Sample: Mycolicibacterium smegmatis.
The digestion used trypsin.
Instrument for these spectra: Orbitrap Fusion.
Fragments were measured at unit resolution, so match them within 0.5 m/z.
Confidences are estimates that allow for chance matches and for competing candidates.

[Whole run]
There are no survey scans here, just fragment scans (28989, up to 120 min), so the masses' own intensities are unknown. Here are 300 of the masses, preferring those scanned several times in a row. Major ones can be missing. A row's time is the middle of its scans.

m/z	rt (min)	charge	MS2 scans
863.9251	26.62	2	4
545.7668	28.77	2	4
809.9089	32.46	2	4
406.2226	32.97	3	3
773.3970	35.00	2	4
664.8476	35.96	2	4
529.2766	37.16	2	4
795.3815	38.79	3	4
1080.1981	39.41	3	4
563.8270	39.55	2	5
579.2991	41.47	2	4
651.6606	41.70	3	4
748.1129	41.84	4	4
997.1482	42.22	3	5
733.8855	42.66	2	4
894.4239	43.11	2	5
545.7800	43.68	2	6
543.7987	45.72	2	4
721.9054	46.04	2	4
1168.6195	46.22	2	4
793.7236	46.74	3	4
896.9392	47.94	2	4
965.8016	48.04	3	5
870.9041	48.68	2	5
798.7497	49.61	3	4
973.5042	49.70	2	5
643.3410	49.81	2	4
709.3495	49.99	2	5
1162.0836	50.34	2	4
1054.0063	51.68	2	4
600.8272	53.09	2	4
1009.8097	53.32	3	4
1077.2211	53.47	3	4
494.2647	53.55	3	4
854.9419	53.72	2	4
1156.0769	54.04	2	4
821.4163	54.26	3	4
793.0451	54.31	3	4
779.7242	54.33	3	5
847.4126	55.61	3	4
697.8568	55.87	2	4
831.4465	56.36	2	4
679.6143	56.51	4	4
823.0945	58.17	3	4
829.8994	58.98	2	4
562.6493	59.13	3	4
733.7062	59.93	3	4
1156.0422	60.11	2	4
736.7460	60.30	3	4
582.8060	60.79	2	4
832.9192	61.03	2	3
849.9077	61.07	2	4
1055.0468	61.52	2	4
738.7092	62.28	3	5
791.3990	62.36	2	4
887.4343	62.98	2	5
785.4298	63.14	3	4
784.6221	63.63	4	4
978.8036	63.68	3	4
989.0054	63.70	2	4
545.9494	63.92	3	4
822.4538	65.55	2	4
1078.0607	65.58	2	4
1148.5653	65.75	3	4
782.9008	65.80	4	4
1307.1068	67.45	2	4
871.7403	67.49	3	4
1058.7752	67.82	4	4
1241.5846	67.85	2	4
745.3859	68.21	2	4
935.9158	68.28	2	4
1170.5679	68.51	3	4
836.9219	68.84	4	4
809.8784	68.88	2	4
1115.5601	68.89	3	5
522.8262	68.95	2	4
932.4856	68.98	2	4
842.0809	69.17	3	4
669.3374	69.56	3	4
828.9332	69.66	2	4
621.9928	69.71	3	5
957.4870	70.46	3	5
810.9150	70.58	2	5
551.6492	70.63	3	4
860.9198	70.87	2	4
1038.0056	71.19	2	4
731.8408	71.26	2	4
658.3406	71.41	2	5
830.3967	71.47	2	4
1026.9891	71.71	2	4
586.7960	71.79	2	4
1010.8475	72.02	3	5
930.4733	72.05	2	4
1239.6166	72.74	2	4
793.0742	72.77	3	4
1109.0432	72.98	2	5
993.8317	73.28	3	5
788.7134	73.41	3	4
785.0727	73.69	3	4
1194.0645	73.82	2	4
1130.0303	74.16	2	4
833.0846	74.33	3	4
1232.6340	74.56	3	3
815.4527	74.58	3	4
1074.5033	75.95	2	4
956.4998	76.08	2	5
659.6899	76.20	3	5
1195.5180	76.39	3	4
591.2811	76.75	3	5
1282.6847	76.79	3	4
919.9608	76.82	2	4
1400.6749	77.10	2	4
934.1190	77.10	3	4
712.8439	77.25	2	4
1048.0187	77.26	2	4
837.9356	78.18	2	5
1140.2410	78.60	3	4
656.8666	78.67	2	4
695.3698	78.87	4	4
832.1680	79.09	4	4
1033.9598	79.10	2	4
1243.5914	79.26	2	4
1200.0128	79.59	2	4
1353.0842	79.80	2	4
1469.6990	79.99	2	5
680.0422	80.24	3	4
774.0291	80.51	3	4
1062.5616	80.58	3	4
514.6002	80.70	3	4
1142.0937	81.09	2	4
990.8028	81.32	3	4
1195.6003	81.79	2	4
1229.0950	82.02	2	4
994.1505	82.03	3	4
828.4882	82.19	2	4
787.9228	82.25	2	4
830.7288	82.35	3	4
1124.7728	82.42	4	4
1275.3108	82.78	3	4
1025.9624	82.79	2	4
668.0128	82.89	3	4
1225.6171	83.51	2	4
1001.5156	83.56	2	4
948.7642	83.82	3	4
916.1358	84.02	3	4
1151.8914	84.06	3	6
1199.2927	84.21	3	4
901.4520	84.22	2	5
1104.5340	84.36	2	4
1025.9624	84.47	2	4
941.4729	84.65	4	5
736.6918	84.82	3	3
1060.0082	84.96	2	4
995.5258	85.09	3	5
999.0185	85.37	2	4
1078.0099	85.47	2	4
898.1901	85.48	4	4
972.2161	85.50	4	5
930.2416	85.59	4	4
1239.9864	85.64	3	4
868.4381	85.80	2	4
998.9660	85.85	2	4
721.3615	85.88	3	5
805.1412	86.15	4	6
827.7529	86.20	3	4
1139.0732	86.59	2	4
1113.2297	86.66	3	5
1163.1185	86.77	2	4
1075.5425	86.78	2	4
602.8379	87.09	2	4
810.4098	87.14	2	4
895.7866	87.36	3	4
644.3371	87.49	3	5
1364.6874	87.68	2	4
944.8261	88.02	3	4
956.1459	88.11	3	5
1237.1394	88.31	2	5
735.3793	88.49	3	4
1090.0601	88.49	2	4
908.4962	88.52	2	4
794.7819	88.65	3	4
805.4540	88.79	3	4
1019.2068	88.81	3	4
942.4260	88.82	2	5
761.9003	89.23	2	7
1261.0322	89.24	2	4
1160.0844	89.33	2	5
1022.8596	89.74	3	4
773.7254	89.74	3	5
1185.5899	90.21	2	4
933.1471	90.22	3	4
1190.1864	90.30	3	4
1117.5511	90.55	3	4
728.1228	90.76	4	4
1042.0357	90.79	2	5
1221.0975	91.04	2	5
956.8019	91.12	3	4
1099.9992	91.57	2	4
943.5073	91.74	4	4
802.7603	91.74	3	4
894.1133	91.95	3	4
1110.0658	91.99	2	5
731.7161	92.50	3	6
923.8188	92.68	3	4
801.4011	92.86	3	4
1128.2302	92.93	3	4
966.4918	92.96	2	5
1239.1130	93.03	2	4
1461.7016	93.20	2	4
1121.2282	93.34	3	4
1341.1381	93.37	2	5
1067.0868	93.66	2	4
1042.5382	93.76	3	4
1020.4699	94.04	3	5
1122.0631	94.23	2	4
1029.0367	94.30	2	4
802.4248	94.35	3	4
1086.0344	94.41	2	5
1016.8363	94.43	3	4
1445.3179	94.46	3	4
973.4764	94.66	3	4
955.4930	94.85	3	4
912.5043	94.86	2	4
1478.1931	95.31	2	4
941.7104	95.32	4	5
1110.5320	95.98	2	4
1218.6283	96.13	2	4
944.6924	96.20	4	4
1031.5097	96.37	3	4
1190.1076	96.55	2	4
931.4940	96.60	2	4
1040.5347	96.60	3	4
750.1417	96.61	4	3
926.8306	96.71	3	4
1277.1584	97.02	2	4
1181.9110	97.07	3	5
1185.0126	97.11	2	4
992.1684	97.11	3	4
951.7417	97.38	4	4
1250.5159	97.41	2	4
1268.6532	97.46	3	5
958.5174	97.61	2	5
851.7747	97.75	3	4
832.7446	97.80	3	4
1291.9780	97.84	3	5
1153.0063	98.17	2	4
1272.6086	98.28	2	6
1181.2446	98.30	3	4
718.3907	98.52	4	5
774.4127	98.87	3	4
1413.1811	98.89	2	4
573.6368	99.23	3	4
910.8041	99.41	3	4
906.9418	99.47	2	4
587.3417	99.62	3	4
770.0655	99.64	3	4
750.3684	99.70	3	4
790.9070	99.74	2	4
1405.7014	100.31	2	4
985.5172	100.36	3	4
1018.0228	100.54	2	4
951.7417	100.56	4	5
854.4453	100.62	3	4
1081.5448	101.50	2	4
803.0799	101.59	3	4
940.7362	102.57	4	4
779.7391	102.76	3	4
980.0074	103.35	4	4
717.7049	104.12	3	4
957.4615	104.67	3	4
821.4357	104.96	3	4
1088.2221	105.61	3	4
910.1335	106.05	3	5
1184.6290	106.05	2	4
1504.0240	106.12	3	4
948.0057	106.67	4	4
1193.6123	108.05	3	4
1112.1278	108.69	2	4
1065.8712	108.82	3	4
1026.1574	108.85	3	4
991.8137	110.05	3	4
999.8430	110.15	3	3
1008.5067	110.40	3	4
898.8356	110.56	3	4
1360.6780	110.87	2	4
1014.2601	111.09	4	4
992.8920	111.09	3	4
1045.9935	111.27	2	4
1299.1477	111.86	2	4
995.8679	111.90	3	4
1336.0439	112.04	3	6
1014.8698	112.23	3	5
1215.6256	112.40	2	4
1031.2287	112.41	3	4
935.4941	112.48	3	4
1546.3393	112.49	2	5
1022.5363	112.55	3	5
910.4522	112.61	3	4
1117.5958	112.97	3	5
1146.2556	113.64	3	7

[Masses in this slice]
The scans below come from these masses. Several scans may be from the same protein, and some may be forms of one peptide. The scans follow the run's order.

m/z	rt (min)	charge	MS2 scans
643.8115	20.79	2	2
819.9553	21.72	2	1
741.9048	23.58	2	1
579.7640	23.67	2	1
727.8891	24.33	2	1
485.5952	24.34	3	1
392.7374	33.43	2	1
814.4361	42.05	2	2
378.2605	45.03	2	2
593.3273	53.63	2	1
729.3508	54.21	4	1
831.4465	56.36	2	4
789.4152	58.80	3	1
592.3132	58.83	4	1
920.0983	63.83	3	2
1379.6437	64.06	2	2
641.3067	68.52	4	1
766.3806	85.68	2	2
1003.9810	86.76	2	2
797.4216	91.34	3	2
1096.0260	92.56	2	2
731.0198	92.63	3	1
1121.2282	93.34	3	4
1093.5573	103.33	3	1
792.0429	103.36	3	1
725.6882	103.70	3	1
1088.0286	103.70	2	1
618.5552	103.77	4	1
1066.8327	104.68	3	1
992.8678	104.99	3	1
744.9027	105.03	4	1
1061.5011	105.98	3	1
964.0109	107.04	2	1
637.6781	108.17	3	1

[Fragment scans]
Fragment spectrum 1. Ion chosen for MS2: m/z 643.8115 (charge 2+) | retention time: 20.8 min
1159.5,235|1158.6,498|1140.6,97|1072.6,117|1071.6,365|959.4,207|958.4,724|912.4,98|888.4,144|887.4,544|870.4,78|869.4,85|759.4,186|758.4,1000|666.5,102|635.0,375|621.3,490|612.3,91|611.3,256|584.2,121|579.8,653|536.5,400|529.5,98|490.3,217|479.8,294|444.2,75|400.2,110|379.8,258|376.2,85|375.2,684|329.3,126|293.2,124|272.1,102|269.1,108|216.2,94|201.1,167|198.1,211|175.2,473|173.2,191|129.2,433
Interpreted peaks: 175.2 = y1; 375.2 = y3; 490.3 = y4; 621.3 = y5; 758.4 = y6; 379.8 = y6^2; 887.4 = y7; 444.2 = y7^2; 958.4 = y8; 479.8 = y8^2; 1071.6 = y9; 536.5 = y9^2; 1158.6 = y10; 579.8 = y10^2; 216.2 = b2; 329.3 = b3; 400.2 = b4; 529.5 = b5; 666.5 = b6; 912.4 = b8; 869.4 = y7-H2O; 1140.6 = y10-H2O; 198.1 = b2-H2O; 635.0 = precursor-H2O^2; 376.2 = y3 iso1; 759.4 = y6 iso1; 888.4 = y7 iso1; 959.4 = y8 iso1; 1072.6 = y9 iso1; 1159.5 = y10 iso1
Assignment: KSLAEHMDAER (almost certain, 99%)

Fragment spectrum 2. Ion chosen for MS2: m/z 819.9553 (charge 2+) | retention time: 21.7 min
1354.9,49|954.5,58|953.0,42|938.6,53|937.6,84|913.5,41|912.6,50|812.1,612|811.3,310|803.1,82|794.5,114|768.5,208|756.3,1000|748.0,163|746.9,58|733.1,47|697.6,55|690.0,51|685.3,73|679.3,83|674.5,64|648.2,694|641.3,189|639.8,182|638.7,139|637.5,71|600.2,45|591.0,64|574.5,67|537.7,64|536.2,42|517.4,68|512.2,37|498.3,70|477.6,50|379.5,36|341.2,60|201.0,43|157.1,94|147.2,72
Interpreted peaks: 147.2 = y1; 685.3 = y6; 912.6 = y8; 1354.9 = y14; 498.3 = b5; 954.5 = b10; 648.2 = b13^2; 746.9 = b15^2; 937.6 = b10-NH3; 811.3 = precursor-H2O^2; 938.6 = b10-NH3 iso1
Assignment: RQAAAASAARPQDVVK (almost certain, 99%)

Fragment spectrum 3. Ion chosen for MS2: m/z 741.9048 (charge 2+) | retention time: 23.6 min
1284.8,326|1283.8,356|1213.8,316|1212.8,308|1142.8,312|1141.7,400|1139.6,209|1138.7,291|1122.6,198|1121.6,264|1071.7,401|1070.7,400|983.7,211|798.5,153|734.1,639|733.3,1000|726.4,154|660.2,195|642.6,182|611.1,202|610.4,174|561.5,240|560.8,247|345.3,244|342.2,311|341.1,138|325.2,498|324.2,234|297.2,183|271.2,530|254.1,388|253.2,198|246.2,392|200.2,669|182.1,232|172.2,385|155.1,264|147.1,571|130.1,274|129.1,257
Compared with scan 2, the neutral mass is about 156.10 Da lighter. Recurring here: scan 2's y1. Shifted by that mass: that scan's b5 to 342.2 (b4 here), b10 to 798.5 (b9 here).
Interpreted peaks: 147.1 = y1; 246.2 = y2; 345.3 = y3; 983.7 = y9; 1070.7 = y10; 1141.7 = y11; 1212.8 = y12; 1283.8 = y13; 642.6 = y13^2; 200.2 = b2; 271.2 = b3; 342.2 = b4; 798.5 = b9; 1138.7 = b12; 129.1 = y1-H2O; 130.1 = y1-NH3; 182.1 = b2-H2O; 253.2 = b3-H2O; 254.1 = b3-NH3; 324.2 = b4-H2O; 325.2 = b4-NH3; 1121.6 = b12-NH3; 172.2 = a2; 733.3 = precursor-H2O^2; 1122.6 = b12-NH3 iso1; 1139.6 = b12 iso1; 1142.8 = y11 iso1; 1284.8 = y13 iso1
Assignment: QAAAASAARPQDVVK (almost certain, 99%)

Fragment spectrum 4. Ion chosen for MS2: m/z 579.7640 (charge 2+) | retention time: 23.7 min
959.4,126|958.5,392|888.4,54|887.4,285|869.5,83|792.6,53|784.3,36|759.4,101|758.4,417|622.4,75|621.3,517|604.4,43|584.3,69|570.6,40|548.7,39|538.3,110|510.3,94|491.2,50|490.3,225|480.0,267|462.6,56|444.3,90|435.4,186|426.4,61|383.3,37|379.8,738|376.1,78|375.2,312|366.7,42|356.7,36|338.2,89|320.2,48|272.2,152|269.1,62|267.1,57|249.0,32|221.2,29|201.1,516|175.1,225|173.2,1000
Relative to scan 1, the neutral mass is about 128.10 Da lighter. Shared peaks include that scan's y4, y5, y6, y6^2, y7, y7^2, y8 and y8^2. Shifted by that mass: that scan's b3 to 201.1 (b2 here), b4 to 272.2 (b3 here), b6 to 538.3 (b5 here), b8 to 784.3 (b7 here).
Interpreted peaks: 175.1 = y1; 375.2 = y3; 490.3 = y4; 621.3 = y5; 758.4 = y6; 379.8 = y6^2; 887.4 = y7; 444.3 = y7^2; 958.5 = y8; 480.0 = y8^2; 201.1 = b2; 272.2 = b3; 538.3 = b5; 784.3 = b7; 604.4 = y5-NH3; 435.4 = y7-H2O^2; 383.3 = b4-H2O; 173.2 = a2; 510.3 = a5; 376.1 = y3 iso1; 491.2 = y4 iso1; 622.4 = y5 iso1; 759.4 = y6 iso1; 888.4 = y7 iso1; 959.4 = y8 iso1
Assignment: SLAEHMDAER (almost certain, 99%)

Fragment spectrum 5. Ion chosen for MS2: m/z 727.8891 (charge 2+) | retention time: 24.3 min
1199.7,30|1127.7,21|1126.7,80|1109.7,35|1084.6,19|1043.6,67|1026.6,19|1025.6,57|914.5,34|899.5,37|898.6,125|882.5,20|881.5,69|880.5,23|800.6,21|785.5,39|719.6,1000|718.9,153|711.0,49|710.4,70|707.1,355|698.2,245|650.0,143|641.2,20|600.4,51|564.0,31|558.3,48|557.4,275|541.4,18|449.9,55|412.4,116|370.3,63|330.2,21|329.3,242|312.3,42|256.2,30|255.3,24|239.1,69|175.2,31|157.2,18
Interpreted peaks: 175.2 = y1; 329.3 = y3; 557.4 = y5; 785.5 = y7; 914.5 = y8; 1043.6 = y9; 1199.7 = y10; 600.4 = y10^2; 256.2 = b2; 412.4 = b3; 541.4 = b4; 898.6 = b7; 1126.7 = b9; 564.0 = b9^2; 157.2 = y1-H2O; 255.3 = y2-NH3; 312.3 = y3-NH3; 1025.6 = y9-H2O; 239.1 = b2-NH3; 880.5 = b7-H2O; 881.5 = b7-NH3; 1109.7 = b9-NH3; 718.9 = precursor-H2O^2; 558.3 = y5 iso1; 882.5 = b7-NH3 iso1; 899.5 = b7 iso1; 1127.7 = b9 iso1
Assignment: VRREELDVEGPR (almost certain, 99%)

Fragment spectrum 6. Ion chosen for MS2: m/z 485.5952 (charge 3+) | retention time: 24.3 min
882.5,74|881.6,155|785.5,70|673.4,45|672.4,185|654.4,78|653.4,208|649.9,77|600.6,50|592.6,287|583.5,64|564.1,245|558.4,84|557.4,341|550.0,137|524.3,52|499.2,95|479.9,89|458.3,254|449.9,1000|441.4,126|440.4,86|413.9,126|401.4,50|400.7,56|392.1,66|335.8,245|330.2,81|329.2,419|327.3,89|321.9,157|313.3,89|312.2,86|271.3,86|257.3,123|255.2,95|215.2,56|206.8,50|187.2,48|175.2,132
The same neutral mass as scan 5, in a different charge state and at about the same time. Recurring here: that scan's b9^2, y1, y3, y5, y7 and y10^2.
Interpreted peaks: 175.2 = y1; 329.2 = y3; 458.3 = y4; 557.4 = y5; 672.4 = y6; 785.5 = y7; 600.6 = y10^2; 400.7 = y10^3; 206.8 = b3^2; 271.3 = b4^2; 335.8 = b5^2; 449.9 = b7^2; 499.2 = b8^2; 564.1 = b9^2; 592.6 = b10^2; 255.2 = y2-NH3; 312.2 = y3-NH3; 524.3 = b4-NH3; 653.4 = b5-NH3; 583.5 = b10-H2O^2; 479.9 = precursor-H2O^3; 558.4 = y5 iso1; 673.4 = y6 iso1
Assignment: VRREELDVEGPR (almost certain, 99%)

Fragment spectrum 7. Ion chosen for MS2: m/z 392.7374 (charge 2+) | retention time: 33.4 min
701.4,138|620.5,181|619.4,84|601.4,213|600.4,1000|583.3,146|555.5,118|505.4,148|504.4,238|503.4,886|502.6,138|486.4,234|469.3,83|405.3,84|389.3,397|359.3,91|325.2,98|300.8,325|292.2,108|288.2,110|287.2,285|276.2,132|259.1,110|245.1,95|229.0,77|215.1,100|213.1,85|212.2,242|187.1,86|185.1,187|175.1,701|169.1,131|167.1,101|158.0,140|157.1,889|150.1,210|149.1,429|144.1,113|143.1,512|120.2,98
Interpreted peaks: 175.1 = y1; 276.2 = y2; 389.3 = y3; 503.4 = y4; 600.4 = y5; 300.8 = y5^2; 185.1 = b2; 259.1 = y2-NH3; 583.3 = y5-NH3; 167.1 = b2-H2O; 157.1 = a2 or y1-H2O; 504.4 = y4 iso1; 601.4 = y5 iso1
Assignment: ALPNLTR (almost certain, 99%)

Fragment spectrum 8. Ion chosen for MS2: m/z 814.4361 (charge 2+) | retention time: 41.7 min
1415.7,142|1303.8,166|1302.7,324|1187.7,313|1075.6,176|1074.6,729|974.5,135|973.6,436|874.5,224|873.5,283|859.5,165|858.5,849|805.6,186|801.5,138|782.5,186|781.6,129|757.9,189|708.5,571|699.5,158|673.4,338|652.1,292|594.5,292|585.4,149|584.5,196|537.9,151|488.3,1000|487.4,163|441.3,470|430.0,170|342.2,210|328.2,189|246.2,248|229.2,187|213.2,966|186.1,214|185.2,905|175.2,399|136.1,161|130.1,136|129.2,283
Interpreted peaks: 175.2 = y1; 488.3 = y4; 673.4 = y6; 801.5 = y7; 858.5 = y8; 430.0 = y8^2; 973.6 = y9; 487.4 = y9^2; 1074.6 = y10; 537.9 = y10^2; 1187.7 = y11; 594.5 = y11^2; 1302.7 = y12; 652.1 = y12^2; 1415.7 = y13; 708.5 = y13^2; 757.9 = y14^2; 213.2 = b2; 441.3 = b4; 699.5 = y13-H2O^2; 185.2 = a2; 805.6 = precursor-H2O^2; 859.5 = y8 iso1; 974.5 = y9 iso1; 1075.6 = y10 iso1; 1303.8 = y12 iso1
Assignment: IVLDLTDGQGKPSER (almost certain, 99%)

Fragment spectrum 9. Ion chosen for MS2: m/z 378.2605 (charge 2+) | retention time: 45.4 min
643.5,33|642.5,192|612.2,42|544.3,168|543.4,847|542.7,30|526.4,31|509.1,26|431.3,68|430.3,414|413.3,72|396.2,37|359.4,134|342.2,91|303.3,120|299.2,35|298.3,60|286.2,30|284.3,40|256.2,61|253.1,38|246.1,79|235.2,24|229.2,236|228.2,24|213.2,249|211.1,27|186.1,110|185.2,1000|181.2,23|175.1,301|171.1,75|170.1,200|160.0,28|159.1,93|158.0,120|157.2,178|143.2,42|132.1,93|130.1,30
Interpreted peaks: 175.1 = y1; 246.1 = y2; 359.4 = y3; 430.3 = y4; 543.4 = y5; 642.5 = y6; 213.2 = b2; 157.2 = y1-H2O; 228.2 = y2-H2O; 229.2 = y2-NH3; 342.2 = y3-NH3; 413.3 = y4-NH3; 526.4 = y5-NH3; 185.2 = a2; 298.3 = a3; 431.3 = y4 iso1; 544.3 = y5 iso1; 643.5 = y6 iso1
Assignment: IVIALAR (almost certain, 98%)

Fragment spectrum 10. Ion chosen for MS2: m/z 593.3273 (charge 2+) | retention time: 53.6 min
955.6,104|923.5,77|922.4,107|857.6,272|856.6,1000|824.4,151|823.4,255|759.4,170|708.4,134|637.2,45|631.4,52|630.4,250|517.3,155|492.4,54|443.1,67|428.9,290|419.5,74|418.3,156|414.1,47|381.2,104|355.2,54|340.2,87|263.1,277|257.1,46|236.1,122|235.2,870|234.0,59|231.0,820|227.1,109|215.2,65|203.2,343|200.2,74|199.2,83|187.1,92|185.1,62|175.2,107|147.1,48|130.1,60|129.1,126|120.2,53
Interpreted peaks: 175.2 = y1; 418.3 = y4; 517.3 = y5; 630.4 = y6; 759.4 = y7; 856.6 = y8; 428.9 = y8^2; 955.6 = y9; 231.0 = b2; 203.2 = a2; 631.4 = y6 iso1; 857.6 = y8 iso1
Assignment: TEVPELVGVSR (almost certain, 99%)

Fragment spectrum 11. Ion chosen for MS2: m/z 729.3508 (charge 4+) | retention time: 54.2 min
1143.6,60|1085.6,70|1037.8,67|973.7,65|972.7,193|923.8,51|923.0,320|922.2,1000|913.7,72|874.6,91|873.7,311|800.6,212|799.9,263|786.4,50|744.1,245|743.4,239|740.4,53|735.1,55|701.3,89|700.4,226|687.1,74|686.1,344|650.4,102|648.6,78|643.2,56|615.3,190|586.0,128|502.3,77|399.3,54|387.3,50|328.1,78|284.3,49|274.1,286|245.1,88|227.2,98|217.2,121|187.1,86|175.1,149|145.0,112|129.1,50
Interpreted peaks: 175.1 = y1; 700.4 = y7; 586.0 = y11^2; 650.4 = y12^2; 686.1 = y13^2; 873.7 = y16^2; 922.2 = y17^2; 615.3 = y17^3; 1085.6 = y20^2; 145.0 = b2; 274.1 = b3; 387.3 = b4; 743.4 = y14^2 or y21^3; 972.7 = y18^2 or b19^2; 701.3 = y7 iso1
Assignment: SGEIDADGPETPFIDAEAQRDPTAAGKR (almost certain, 99%)

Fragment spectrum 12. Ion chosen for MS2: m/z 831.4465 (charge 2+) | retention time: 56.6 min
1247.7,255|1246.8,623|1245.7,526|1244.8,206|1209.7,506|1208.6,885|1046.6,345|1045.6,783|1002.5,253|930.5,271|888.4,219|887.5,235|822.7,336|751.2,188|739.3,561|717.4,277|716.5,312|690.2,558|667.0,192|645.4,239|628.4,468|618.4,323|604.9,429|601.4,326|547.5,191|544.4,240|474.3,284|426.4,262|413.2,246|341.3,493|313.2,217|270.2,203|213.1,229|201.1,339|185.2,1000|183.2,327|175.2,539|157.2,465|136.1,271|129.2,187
Interpreted peaks: 175.2 = y1; 544.4 = y4; 601.4 = y5; 716.5 = y6; 930.5 = y8; 1045.6 = y9; 1208.6 = y10; 604.9 = y10^2; 690.2 = y12^2; 739.3 = y13^2; 185.2 = b2; 341.3 = b4; 1246.8 = b12; 313.2 = a4; 426.4 = a5; 157.2 = a2 or y1-H2O; 822.7 = precursor-H2O^2; 136.1 = immonium Y; 1046.6 = y9 iso1; 1209.7 = y10 iso1; 1247.7 = b12 iso1
Assignment: LAVGIYDDVDGKLQR (almost certain, 99%)

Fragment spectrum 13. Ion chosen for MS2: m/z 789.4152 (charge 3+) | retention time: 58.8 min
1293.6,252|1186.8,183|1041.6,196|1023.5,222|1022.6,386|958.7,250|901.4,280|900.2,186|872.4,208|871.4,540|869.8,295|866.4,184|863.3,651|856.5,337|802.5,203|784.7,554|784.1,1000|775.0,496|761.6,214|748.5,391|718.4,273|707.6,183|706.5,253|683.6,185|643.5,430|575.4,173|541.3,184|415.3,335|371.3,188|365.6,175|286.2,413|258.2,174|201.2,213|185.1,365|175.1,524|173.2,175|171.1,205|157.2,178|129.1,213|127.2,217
Interpreted peaks: 175.1 = y1; 856.5 = y8; 748.5 = y14^2; 575.4 = y16^3; 286.2 = b2; 415.3 = b3; 643.5 = b5; 871.4 = b7; 706.5 = b12^2; 157.2 = y1-H2O; 129.1 = a1; 258.2 = a2; 872.4 = b7 iso1
Assignment: REELDVEGPRTEVPELVGVSR (highly likely, 90%)

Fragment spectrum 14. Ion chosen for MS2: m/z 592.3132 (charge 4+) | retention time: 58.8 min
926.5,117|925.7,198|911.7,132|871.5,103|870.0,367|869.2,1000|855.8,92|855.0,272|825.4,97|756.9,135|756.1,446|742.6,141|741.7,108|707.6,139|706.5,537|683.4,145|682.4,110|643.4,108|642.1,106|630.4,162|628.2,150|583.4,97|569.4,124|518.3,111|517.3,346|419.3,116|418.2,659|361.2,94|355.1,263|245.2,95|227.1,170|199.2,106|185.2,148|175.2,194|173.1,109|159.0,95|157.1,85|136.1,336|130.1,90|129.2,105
Same neutral mass as scan 13, at another charge and at about the same time. The peaks in common include that scan's b5, b7, b12^2 and y1.
Interpreted peaks: 175.2 = y1; 361.2 = y3; 418.2 = y4; 517.3 = y5; 630.4 = y6; 643.4 = b5; 871.5 = b7; 642.1 = b11^2; 706.5 = b12^2; 756.1 = b13^2; 869.2 = b15^2; 925.7 = b16^2; 157.1 = y1-H2O; 129.2 = a1; 419.3 = y4 iso1; 518.3 = y5 iso1
Assignment: REELDVEGPRTEVPELVGVSR (almost certain, 99%)

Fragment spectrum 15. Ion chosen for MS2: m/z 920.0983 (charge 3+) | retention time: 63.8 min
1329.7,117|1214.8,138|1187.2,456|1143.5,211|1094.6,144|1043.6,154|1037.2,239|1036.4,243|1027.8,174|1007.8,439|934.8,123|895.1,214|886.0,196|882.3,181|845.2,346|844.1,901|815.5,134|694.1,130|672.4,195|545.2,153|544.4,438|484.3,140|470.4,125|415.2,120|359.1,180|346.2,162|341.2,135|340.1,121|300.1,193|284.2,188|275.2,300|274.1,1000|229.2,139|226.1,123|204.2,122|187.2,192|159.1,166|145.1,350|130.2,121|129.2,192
Compared with scan 11, the neutral mass is about 156.10 Da lighter. The peaks in common include that scan's b2 and b3. Moved by the same mass, divided by the ion's charge: scan 11's y7 to 544.4 (y6 here), y17^2 to 844.1 (y16^2 here), y20^2 to 1007.8 (y19^2 here).
Interpreted peaks: 204.2 = y2; 275.2 = y3; 346.2 = y4; 544.4 = y6; 815.5 = y8; 1143.5 = y11; 1214.8 = y12; 1329.7 = y13; 844.1 = y16^2; 1007.8 = y19^2; 672.4 = y19^3; 1036.4 = y20^2; 145.1 = b2; 274.1 = b3; 129.2 = y1-H2O; 187.2 = y2-NH3; 484.3 = b5-H2O; 545.2 = y6 iso1
Assignment: SGEIDADGPETPFIDAEAQRDPTAAGK (almost certain, 99%)

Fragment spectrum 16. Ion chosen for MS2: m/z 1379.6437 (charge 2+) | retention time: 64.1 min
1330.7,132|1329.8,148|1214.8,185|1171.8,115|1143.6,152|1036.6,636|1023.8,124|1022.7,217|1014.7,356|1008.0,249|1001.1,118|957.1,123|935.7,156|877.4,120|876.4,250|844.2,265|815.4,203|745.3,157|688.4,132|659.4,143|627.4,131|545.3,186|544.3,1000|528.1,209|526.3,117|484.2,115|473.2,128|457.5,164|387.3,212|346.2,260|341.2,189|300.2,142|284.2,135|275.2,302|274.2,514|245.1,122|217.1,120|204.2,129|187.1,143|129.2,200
Same neutral mass as scan 15, in a different charge state and at about the same time. Recurring here: that scan's y2, y4, y6, y8, y11, y12, y13 and y16^2.
Interpreted peaks: 204.2 = y2; 346.2 = y4; 544.3 = y6; 659.4 = y7; 815.4 = y8; 1014.7 = y10; 1143.6 = y11; 1214.8 = y12; 1329.8 = y13; 844.2 = y16^2; 274.2 = b3; 387.3 = b4; 688.4 = b7; 745.3 = b8; 129.2 = y1-H2O; 187.1 = y2-NH3; 526.3 = y6-H2O; 484.2 = b5-H2O; 1330.7 = y13 iso1
Assignment: SGEIDADGPETPFIDAEAQRDPTAAGK (almost certain, 99%)

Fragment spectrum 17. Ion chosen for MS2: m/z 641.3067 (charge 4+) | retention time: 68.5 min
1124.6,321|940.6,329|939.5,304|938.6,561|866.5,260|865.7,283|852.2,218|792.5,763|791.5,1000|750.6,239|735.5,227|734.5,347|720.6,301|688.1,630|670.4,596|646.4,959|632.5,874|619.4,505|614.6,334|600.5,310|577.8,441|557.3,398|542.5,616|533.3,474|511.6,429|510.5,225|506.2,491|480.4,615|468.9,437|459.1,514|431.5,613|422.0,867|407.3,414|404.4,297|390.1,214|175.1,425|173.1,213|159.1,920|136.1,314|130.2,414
Interpreted peaks: 175.1 = y1; 407.3 = y3; 506.2 = y4; 619.4 = y5; 734.5 = y6; 791.5 = y7; 938.6 = y8; 1124.6 = y9; 557.3 = b5; 670.4 = b6; 404.4 = b7^2; 468.9 = b8^2; 577.8 = b10^2; 646.4 = b11^2; 431.5 = b11^3; 480.4 = b12^3; 390.1 = y3-NH3; 542.5 = b9^2 or b13^3; 159.1 = immonium W; 939.5 = y8 iso1
Assignment: RAETVLHEM[Oxidation]AHM[Oxidation]WFGDLVTMR (almost certain, 99%)

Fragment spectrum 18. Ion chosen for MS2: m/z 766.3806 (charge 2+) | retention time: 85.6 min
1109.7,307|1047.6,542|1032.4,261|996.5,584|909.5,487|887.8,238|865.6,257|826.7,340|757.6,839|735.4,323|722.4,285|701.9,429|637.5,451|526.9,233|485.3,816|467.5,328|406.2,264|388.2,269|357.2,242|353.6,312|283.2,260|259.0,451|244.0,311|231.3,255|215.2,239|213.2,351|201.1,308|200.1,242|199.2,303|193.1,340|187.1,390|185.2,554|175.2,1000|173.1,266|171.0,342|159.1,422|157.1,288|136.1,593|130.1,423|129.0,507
Interpreted peaks: 175.2 = y1; 485.3 = y3; 637.5 = y10^2; 701.9 = y11^2; 259.0 = b2; 406.2 = b3; 1047.6 = b9; 157.1 = y1-H2O; 388.2 = b3-H2O; 231.3 = a2; 757.6 = precursor-H2O^2; 136.1 = immonium Y
Assignment: EEFLSGLRDYFR (highly likely, 90%)

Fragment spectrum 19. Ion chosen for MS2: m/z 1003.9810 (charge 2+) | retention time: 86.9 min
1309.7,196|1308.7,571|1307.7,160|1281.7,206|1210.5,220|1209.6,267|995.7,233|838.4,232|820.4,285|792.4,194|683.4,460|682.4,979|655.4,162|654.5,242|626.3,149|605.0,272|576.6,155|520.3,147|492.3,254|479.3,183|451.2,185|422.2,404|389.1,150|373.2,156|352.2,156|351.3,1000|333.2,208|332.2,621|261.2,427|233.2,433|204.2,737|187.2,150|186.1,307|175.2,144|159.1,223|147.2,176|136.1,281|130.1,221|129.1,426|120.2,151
Interpreted peaks: 147.2 = y1; 204.2 = y2; 351.3 = y3; 422.2 = y4; 682.4 = y6; 838.4 = y8; 1307.7 = y12; 186.1 = b2; 129.1 = y1-H2O; 373.2 = b4-NH3; 520.3 = b5-NH3; 1209.6 = b11-NH3; 654.5 = y12^2 or b12-H2O^2; 820.4 = b7-NH3 or y8-H2O; 120.2 = immonium F; 136.1 = immonium Y; 352.2 = y3 iso1; 683.4 = y6 iso1; 1210.5 = b11-NH3 iso1
Assignment: QGFGFYHANFGVPYAFGK (almost certain, 99%)

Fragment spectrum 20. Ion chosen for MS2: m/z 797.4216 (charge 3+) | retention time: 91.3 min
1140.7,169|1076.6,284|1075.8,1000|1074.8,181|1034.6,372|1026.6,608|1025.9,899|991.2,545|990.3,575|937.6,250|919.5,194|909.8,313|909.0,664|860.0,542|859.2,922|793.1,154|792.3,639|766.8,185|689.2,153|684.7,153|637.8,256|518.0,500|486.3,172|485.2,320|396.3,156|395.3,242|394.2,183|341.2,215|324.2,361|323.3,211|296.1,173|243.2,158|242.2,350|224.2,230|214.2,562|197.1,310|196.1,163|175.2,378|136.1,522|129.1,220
Relative to scan 18, the neutral mass is about 858.50 Da heavier. The peaks in common include that scan's y1, y3 and y10^2.
Interpreted peaks: 175.2 = y1; 485.2 = y3; 637.8 = y10^2; 766.8 = y12^2; 859.2 = y14^2; 909.0 = y15^2; 990.3 = y16^2; 1025.9 = y17^2; 242.2 = b2; 341.2 = b3; 689.2 = b12^2; 224.2 = b2-H2O; 323.3 = b3-H2O; 324.2 = b3-NH3; 394.2 = b4-H2O; 395.3 = b4-NH3; 214.2 = a2; 136.1 = immonium Y
Assignment: QLVAYVGKEEFLSGLRDYFR (almost certain, 99%)

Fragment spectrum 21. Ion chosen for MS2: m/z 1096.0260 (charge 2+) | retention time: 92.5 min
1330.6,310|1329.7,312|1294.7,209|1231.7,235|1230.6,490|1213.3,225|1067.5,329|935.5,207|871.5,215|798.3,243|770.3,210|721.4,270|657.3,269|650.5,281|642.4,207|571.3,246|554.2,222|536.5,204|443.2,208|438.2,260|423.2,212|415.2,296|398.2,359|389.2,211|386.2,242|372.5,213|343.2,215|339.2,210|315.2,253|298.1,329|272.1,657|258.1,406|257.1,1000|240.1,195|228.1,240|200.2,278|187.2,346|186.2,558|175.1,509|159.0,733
Interpreted peaks: 175.1 = y1; 423.2 = y3; 536.5 = y4; 650.5 = y5; 721.4 = y6; 935.5 = y8; 1294.7 = y11; 186.2 = b2; 257.1 = b3; 443.2 = b4; 571.3 = b5; 798.3 = b7; 240.1 = b3-NH3; 554.2 = b5-NH3; 415.2 = a4; 770.3 = a7; 159.0 = immonium W
Assignment: ANAWQQVVEDDTLANIM[Oxidation]TR (almost certain, 99%)

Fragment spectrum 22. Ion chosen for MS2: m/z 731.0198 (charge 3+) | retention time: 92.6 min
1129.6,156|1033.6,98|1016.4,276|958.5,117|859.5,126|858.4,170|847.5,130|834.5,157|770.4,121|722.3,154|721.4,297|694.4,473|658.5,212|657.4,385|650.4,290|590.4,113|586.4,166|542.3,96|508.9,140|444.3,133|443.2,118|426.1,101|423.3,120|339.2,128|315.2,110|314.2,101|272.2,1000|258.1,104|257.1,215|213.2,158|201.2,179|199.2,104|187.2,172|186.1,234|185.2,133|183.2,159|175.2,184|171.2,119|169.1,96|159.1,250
The same neutral mass as scan 21, at another charge and at about the same time. Recurring here: scan 21's b2, b3, b4, y1, y3, y5 and y6.
Interpreted peaks: 175.2 = y1; 423.3 = y3; 650.4 = y5; 721.4 = y6; 834.5 = y7; 186.1 = b2; 257.1 = b3; 443.2 = b4; 958.5 = b17^2; 169.1 = b2-NH3; 426.1 = b4-NH3; 770.4 = a7; 159.1 = immonium W; 722.3 = y6 iso1
Assignment: ANAWQQVVEDDTLANIM[Oxidation]TR (highly likely, 90%)

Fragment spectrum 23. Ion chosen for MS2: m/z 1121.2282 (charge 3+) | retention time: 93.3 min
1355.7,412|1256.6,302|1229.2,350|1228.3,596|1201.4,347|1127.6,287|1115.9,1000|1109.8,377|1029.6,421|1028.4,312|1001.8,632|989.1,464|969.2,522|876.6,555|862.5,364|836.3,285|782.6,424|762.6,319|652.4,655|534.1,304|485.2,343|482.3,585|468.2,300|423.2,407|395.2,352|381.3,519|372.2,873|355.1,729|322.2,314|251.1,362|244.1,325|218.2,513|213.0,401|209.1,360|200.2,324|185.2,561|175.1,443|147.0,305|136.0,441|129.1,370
Interpreted peaks: 147.0 = y1; 218.2 = y2; 381.3 = y3; 482.3 = y4; 652.4 = y6; 1127.6 = y10; 1256.6 = y11; 1355.7 = y12; 782.6 = y14^2; 1001.8 = y18^2; 1228.3 = y23^2; 244.1 = b2; 372.2 = b3; 485.2 = b4; 129.1 = y1-H2O; 200.2 = y2-H2O; 355.1 = b3-NH3; 468.2 = b4-NH3; 136.0 = immonium Y
Assignment: QDQLPSTHPVAADIPDLHAVEVNFDGITYAK (almost certain, 99%)

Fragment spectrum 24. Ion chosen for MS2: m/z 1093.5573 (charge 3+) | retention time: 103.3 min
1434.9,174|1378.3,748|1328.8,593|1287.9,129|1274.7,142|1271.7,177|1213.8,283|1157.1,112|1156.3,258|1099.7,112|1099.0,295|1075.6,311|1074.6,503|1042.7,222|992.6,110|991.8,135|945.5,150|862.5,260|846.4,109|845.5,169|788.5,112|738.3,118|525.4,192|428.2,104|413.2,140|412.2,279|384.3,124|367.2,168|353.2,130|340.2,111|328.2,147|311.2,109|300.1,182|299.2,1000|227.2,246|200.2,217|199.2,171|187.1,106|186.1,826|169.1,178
Interpreted peaks: 862.5 = y8; 1074.6 = y10; 991.8 = y17^2; 1099.0 = y19^2; 1156.3 = y20^2; 1213.8 = y21^2; 186.1 = b2; 299.2 = b3; 412.2 = b4; 525.4 = b5; 738.3 = b7; 169.1 = b2-NH3; 845.5 = b15-H2O^2 or y8-NH3; 1075.6 = y10 iso1
Assignment: GQLILVNDDDLTYC[Carbamidomethyl]SLRLDPDSLSTVVTR (highly likely, 90%)

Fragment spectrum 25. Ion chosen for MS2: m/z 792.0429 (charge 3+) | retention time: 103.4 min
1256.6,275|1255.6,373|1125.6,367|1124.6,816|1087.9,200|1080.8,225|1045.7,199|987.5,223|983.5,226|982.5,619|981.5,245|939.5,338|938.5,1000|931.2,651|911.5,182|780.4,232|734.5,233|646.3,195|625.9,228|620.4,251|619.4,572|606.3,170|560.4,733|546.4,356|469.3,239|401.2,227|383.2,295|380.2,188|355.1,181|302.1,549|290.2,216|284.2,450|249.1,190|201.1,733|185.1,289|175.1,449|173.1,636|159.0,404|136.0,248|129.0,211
Against scan 17, this peptide measures about 188.09 Da lighter. The peaks in common include that scan's y1, y5, y6, y8 and y9.
Interpreted peaks: 175.1 = y1; 619.4 = y5; 734.5 = y6; 938.5 = y8; 1124.6 = y9; 1255.6 = y10; 931.2 = y15^2; 987.5 = y16^2; 1087.9 = y18^2; 201.1 = b2; 302.1 = b3; 401.2 = b4; 780.4 = b7; 911.5 = b8; 982.5 = b9; 560.4 = b10^2; 625.9 = b11^2; 284.2 = b3-H2O; 383.2 = b4-H2O; 173.1 = a2; 159.0 = immonium W; 620.4 = y5 iso1; 939.5 = y8 iso1; 983.5 = b9 iso1; 1125.6 = y9 iso1; 1256.6 = y10 iso1
Assignment: AETVLHEMAHMWFGDLVTMR (almost certain, 99%)

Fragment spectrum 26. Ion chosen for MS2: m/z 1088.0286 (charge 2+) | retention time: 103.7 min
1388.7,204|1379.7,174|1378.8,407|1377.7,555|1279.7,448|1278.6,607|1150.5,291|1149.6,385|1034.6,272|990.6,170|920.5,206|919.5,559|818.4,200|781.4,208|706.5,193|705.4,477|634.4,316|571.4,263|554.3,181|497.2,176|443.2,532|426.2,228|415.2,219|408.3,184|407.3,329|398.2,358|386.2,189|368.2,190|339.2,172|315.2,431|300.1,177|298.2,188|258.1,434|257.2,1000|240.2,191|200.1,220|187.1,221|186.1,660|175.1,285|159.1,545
Compared with scan 21, this peptide measures about 15.99 Da lighter. Recurring here: scan 21's b2, b3, b4, b5 and y1. Moved by the same mass: scan 21's y3 to 407.3, y5 to 634.4, y6 to 705.4, y8 to 919.5, y11 to 1278.6.
Interpreted peaks: 175.1 = y1; 407.3 = y3; 634.4 = y5; 705.4 = y6; 818.4 = y7; 919.5 = y8; 1034.6 = y9; 1149.6 = y10; 1278.6 = y11; 1377.7 = y12; 186.1 = b2; 257.2 = b3; 443.2 = b4; 571.4 = b5; 240.2 = b3-NH3; 426.2 = b4-NH3; 554.3 = b5-NH3; 781.4 = b7-NH3; 415.2 = a4; 159.1 = immonium W; 706.5 = y6 iso1; 920.5 = y8 iso1; 1150.5 = y10 iso1; 1279.7 = y11 iso1; 1378.8 = y12 iso1
Assignment: ANAWQQVVEDDTLANIMTR (almost certain, 99%)

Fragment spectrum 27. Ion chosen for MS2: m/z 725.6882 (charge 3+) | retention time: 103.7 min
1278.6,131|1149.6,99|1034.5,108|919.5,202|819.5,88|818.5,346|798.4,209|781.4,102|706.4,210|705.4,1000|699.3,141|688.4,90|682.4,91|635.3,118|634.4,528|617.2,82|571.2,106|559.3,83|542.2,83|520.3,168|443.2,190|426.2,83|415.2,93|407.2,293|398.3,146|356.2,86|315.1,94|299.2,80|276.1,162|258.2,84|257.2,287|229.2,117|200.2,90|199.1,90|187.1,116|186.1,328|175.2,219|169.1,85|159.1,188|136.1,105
Same neutral mass as scan 26, in a different charge state and at about the same time. Recurring here: scan 26's y3, y5, y6, y7, y8, y9, y10 and y11.
Interpreted peaks: 175.2 = y1; 276.1 = y2; 407.2 = y3; 520.3 = y4; 634.4 = y5; 705.4 = y6; 818.5 = y7; 919.5 = y8; 1034.5 = y9; 1149.6 = y10; 1278.6 = y11; 186.1 = b2; 257.2 = b3; 443.2 = b4; 571.2 = b5; 699.3 = b6; 798.4 = b7; 688.4 = y6-NH3; 169.1 = b2-NH3; 426.2 = b4-NH3; 682.4 = b6-NH3; 781.4 = b7-NH3; 229.2 = a3; 415.2 = a4; 159.1 = immonium W; 635.3 = y5 iso1; 706.4 = y6 iso1; 819.5 = y7 iso1
Assignment: ANAWQQVVEDDTLANIMTR (almost certain, 99%)

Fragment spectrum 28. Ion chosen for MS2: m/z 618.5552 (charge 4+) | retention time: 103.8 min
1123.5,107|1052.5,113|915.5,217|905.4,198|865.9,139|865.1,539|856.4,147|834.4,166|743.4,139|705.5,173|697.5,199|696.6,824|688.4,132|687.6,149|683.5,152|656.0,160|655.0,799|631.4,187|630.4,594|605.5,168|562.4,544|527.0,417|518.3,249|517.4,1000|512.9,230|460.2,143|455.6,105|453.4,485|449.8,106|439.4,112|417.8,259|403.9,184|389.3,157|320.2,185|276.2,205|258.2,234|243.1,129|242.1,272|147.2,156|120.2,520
Interpreted peaks: 147.2 = y1; 276.2 = y2; 389.3 = y3; 460.2 = y4; 517.4 = y5; 630.4 = y6; 743.4 = y7; 915.5 = y9; 834.4 = b6; 417.8 = b6^2; 905.4 = b7; 453.4 = b7^2; 1052.5 = b8; 527.0 = b8^2; 1123.5 = b9; 562.4 = b9^2; 655.0 = b11^2; 705.5 = b12^2; 865.1 = b15^2; 258.2 = y2-H2O; 696.6 = b12-H2O^2; 120.2 = immonium F; 518.3 = y5 iso1; 631.4 = y6 iso1
Assignment: DYFRDHAFANATFGDLLGALEK (almost certain, 99%)

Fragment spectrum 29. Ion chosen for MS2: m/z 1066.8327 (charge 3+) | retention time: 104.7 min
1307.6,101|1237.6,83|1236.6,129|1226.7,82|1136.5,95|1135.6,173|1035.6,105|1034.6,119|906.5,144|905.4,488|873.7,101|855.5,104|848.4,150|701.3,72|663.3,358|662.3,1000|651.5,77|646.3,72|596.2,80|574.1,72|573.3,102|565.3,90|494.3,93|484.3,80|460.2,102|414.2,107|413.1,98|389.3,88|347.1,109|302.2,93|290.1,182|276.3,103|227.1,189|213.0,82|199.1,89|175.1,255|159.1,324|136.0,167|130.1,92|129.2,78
Interpreted peaks: 175.1 = y1; 290.1 = y2; 565.3 = y5; 662.3 = y6; 848.4 = y7; 905.4 = y8; 1034.6 = y9; 1135.6 = y10; 1236.6 = y11; 1307.6 = y12; 227.1 = b2; 573.3 = b5; 701.3 = b6; 484.3 = b4-H2O; 855.5 = b8-H2O; 199.1 = a2; 136.0 = immonium Y; 159.1 = immonium W; 663.3 = y6 iso1; 906.5 = y8 iso1; 1136.5 = y10 iso1; 1237.6 = y11 iso1
Assignment: LLM[Oxidation]QAQTALGSYADPEWATTEGWPGFADR (almost certain, 99%)

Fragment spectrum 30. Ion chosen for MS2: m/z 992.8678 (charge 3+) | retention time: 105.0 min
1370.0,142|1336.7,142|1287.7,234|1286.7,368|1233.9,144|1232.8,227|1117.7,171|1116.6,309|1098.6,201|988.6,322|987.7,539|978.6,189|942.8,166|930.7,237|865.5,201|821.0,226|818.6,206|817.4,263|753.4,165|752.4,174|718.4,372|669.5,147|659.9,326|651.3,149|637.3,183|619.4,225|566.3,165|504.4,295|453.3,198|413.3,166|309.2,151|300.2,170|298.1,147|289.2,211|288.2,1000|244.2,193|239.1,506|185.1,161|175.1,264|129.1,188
Interpreted peaks: 175.1 = y1; 288.2 = y2; 504.4 = y4; 718.4 = y6; 817.4 = y7; 987.7 = y9; 1116.6 = y10; 1286.7 = y12; 821.0 = y16^2; 942.8 = y18^2; 1370.0 = y26^2; 239.1 = b2; 453.3 = b4; 566.3 = b5; 637.3 = b6; 752.4 = b7; 865.5 = b8; 978.6 = b9; 1336.7 = b12; 1098.6 = y10-H2O; 619.4 = y5 or b6-H2O; 988.6 = y9 iso1; 1117.7 = y10 iso1
Assignment: HTTLLADLLDKDPGSLGLEGLVVDTDLR (almost certain, 99%)

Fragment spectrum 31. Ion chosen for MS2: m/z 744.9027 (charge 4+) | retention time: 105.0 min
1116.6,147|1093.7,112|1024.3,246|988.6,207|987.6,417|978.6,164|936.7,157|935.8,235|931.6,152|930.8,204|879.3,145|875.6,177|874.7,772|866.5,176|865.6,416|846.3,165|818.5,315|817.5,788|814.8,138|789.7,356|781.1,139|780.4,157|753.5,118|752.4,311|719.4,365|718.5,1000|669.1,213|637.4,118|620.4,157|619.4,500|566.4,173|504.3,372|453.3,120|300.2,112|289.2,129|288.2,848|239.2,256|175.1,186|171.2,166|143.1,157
Same neutral mass as scan 30, in a different charge state and at about the same time. The peaks in common include scan 30's b9, y1, y2, y4, y6, y7, y9 and y10.
Interpreted peaks: 175.1 = y1; 288.2 = y2; 504.3 = y4; 619.4 = y5; 718.5 = y6; 817.5 = y7; 987.6 = y9; 1116.6 = y10; 239.2 = b2; 453.3 = b4; 566.4 = b5; 637.4 = b6; 752.4 = b7; 865.6 = b8; 978.6 = b9; 1093.7 = b10; 669.1 = b12^2; 789.7 = b15^2; 846.3 = b16^2; 874.7 = b17^2; 1024.3 = b20^2; 620.4 = y5 iso1; 719.4 = y6 iso1; 753.5 = b7 iso1; 818.5 = y7 iso1; 866.5 = b8 iso1; 988.6 = y9 iso1
Assignment: HTTLLADLLDKDPGSLGLEGLVVDTDLR (almost certain, 99%)

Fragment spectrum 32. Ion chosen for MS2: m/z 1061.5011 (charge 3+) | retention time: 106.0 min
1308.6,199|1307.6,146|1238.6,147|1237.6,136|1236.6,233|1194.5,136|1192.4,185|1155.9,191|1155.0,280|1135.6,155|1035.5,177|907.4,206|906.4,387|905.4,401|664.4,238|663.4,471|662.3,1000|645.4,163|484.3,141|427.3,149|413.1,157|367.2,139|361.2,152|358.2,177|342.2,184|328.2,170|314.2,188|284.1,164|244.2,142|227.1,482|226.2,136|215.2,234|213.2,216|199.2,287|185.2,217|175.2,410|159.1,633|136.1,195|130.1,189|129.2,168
Compared with scan 29, the neutral mass is about 15.99 Da lighter. The peaks in common include that scan's b2, y1, y6, y8, y10, y11 and y12.
Interpreted peaks: 175.2 = y1; 361.2 = y3; 662.3 = y6; 905.4 = y8; 1135.6 = y10; 1236.6 = y11; 1307.6 = y12; 227.1 = b2; 358.2 = b3; 199.2 = a2; 136.1 = immonium Y; 159.1 = immonium W; 663.4 = y6 iso1; 1237.6 = y11 iso1
Assignment: LLMQAQTALGSYADPEWATTEGWPGFADR (highly likely, 90%)

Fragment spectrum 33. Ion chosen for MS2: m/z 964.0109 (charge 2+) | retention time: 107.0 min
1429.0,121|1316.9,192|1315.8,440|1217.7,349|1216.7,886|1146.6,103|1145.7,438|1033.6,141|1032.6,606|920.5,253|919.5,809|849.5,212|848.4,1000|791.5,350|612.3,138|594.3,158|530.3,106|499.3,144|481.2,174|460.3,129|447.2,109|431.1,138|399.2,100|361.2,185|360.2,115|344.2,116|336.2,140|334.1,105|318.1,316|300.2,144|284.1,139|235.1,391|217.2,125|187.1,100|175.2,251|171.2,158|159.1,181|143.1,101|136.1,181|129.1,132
Interpreted peaks: 175.2 = y1; 361.2 = y2; 460.3 = y3; 791.5 = y6; 848.4 = y7; 919.5 = y8; 1032.6 = y9; 1145.7 = y10; 1216.7 = y11; 1315.8 = y12; 1429.0 = y13; 235.1 = b2; 336.2 = b3; 499.3 = b4; 612.3 = b5; 344.2 = y2-NH3; 217.2 = b2-H2O; 318.1 = b3-H2O; 481.2 = b4-H2O; 594.3 = b5-H2O; 136.1 = immonium Y; 159.1 = immonium W; 849.5 = y7 iso1; 920.5 = y8 iso1; 1033.6 = y9 iso1; 1146.6 = y10 iso1; 1217.7 = y11 iso1; 1316.9 = y12 iso1
Assignment: M[Oxidation]STYLVALIAGPYAVWR (almost certain, 99%)

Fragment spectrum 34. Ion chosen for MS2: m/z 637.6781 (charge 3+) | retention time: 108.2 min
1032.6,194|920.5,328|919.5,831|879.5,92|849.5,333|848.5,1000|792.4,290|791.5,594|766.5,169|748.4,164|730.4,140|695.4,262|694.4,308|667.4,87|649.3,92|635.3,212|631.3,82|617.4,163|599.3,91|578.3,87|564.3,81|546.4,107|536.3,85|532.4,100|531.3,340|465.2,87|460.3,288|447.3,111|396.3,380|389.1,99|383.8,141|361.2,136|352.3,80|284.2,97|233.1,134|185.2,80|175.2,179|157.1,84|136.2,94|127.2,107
Against scan 33, this peptide measures about 15.99 Da lighter. The peaks in common include scan 33's y1, y2, y3, y6, y7, y8 and y9.
Interpreted peaks: 175.2 = y1; 361.2 = y2; 460.3 = y3; 531.3 = y4; 694.4 = y5; 791.5 = y6; 396.3 = y6^2; 848.5 = y7; 919.5 = y8; 1032.6 = y9; 766.5 = b7; 383.8 = b7^2; 879.5 = b8; 157.1 = y1-H2O; 465.2 = b4-H2O; 578.3 = b5-H2O; 748.4 = b7-H2O; 667.4 = a6; 136.2 = immonium Y; 792.4 = y6 iso1; 849.5 = y7 iso1; 920.5 = y8 iso1
Assignment: MSTYLVALIAGPYAVWR (almost certain, 99%)

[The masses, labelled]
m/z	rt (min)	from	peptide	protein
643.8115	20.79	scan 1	KSLAEHMDAER	Aminopeptidase N (I7FI17)
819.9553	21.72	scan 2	RQAAAASAARPQDVVK	Aminopeptidase N (I7FI17)
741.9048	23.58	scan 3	QAAAASAARPQDVVK	Aminopeptidase N (I7FI17)
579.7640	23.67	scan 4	SLAEHMDAER	Aminopeptidase N (I7FI17)
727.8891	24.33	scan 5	VRREELDVEGPR	Aminopeptidase N (I7FI17)
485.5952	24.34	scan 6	VRREELDVEGPR	Aminopeptidase N (I7FI17)
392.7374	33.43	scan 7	ALPNLTR	Aminopeptidase N (I7FI17)
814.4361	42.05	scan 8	IVLDLTDGQGKPSER	Aminopeptidase N (I7FI17)
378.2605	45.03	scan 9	IVIALAR	Aminopeptidase N (I7FI17)
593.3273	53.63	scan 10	TEVPELVGVSR	Aminopeptidase N (I7FI17)
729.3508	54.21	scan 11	SGEIDADGPETPFIDAEAQRDPTAAGKR	Aminopeptidase N (I7FI17)
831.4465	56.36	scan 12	LAVGIYDDVDGKLQR	Aminopeptidase N (I7FI17)
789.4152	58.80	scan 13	REELDVEGPRTEVPELVGVSR	Aminopeptidase N (I7FI17)
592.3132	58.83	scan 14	REELDVEGPRTEVPELVGVSR	Aminopeptidase N (I7FI17)
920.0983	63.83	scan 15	SGEIDADGPETPFIDAEAQRDPTAAGK	Aminopeptidase N (I7FI17)
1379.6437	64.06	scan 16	SGEIDADGPETPFIDAEAQRDPTAAGK	Aminopeptidase N (I7FI17)
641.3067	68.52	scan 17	RAETVLHEM[Oxidation]AHM[Oxidation]WFGDLVTMR	Aminopeptidase N (I7FI17)
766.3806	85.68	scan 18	EEFLSGLRDYFR	Aminopeptidase N (I7FI17)
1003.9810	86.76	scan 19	QGFGFYHANFGVPYAFGK	Aminopeptidase N (I7FI17)
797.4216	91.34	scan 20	QLVAYVGKEEFLSGLRDYFR	Aminopeptidase N (I7FI17)
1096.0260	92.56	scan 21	ANAWQQVVEDDTLANIM[Oxidation]TR	Aminopeptidase N (I7FI17)
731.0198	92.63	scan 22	ANAWQQVVEDDTLANIM[Oxidation]TR	Aminopeptidase N (I7FI17)
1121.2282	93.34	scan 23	QDQLPSTHPVAADIPDLHAVEVNFDGITYAK	Aminopeptidase N (I7FI17)
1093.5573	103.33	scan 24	GQLILVNDDDLTYC[Carbamidomethyl]SLRLDPDSLSTVVTR	Aminopeptidase N (I7FI17)
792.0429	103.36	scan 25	AETVLHEMAHMWFGDLVTMR	Aminopeptidase N (I7FI17)
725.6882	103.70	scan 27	ANAWQQVVEDDTLANIMTR	Aminopeptidase N (I7FI17)
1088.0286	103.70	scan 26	ANAWQQVVEDDTLANIMTR	Aminopeptidase N (I7FI17)
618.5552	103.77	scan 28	DYFRDHAFANATFGDLLGALEK	Aminopeptidase N (I7FI17)
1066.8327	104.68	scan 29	LLM[Oxidation]QAQTALGSYADPEWATTEGWPGFADR	Aminopeptidase N (I7FI17)
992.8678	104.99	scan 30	HTTLLADLLDKDPGSLGLEGLVVDTDLR	Aminopeptidase N (I7FI17)
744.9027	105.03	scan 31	HTTLLADLLDKDPGSLGLEGLVVDTDLR	Aminopeptidase N (I7FI17)
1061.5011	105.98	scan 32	LLMQAQTALGSYADPEWATTEGWPGFADR	Aminopeptidase N (I7FI17)
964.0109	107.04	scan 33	M[Oxidation]STYLVALIAGPYAVWR	Aminopeptidase N (I7FI17)
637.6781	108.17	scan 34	MSTYLVALIAGPYAVWR	Aminopeptidase N (I7FI17)

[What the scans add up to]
- Scans 1, 2, 3, 4, 5, 6, 7, 8, 9, 10, 11, 12, 13, 14, 15, 16, 17, 18, 19, 20, 21, 22, 23, 24, 25, 26, 27, 28, 29, 30, 31, 32, 33 and 34: 25 peptides of Aminopeptidase N (MSMEI_4573, I7FI17). These scans cover residues 2-8, 25-39, 189-205, 223-233, 240-257, 297-317, 361-391, 398-435, 491-557, 608-636, 667-694 and 697-765 of its 860 residues.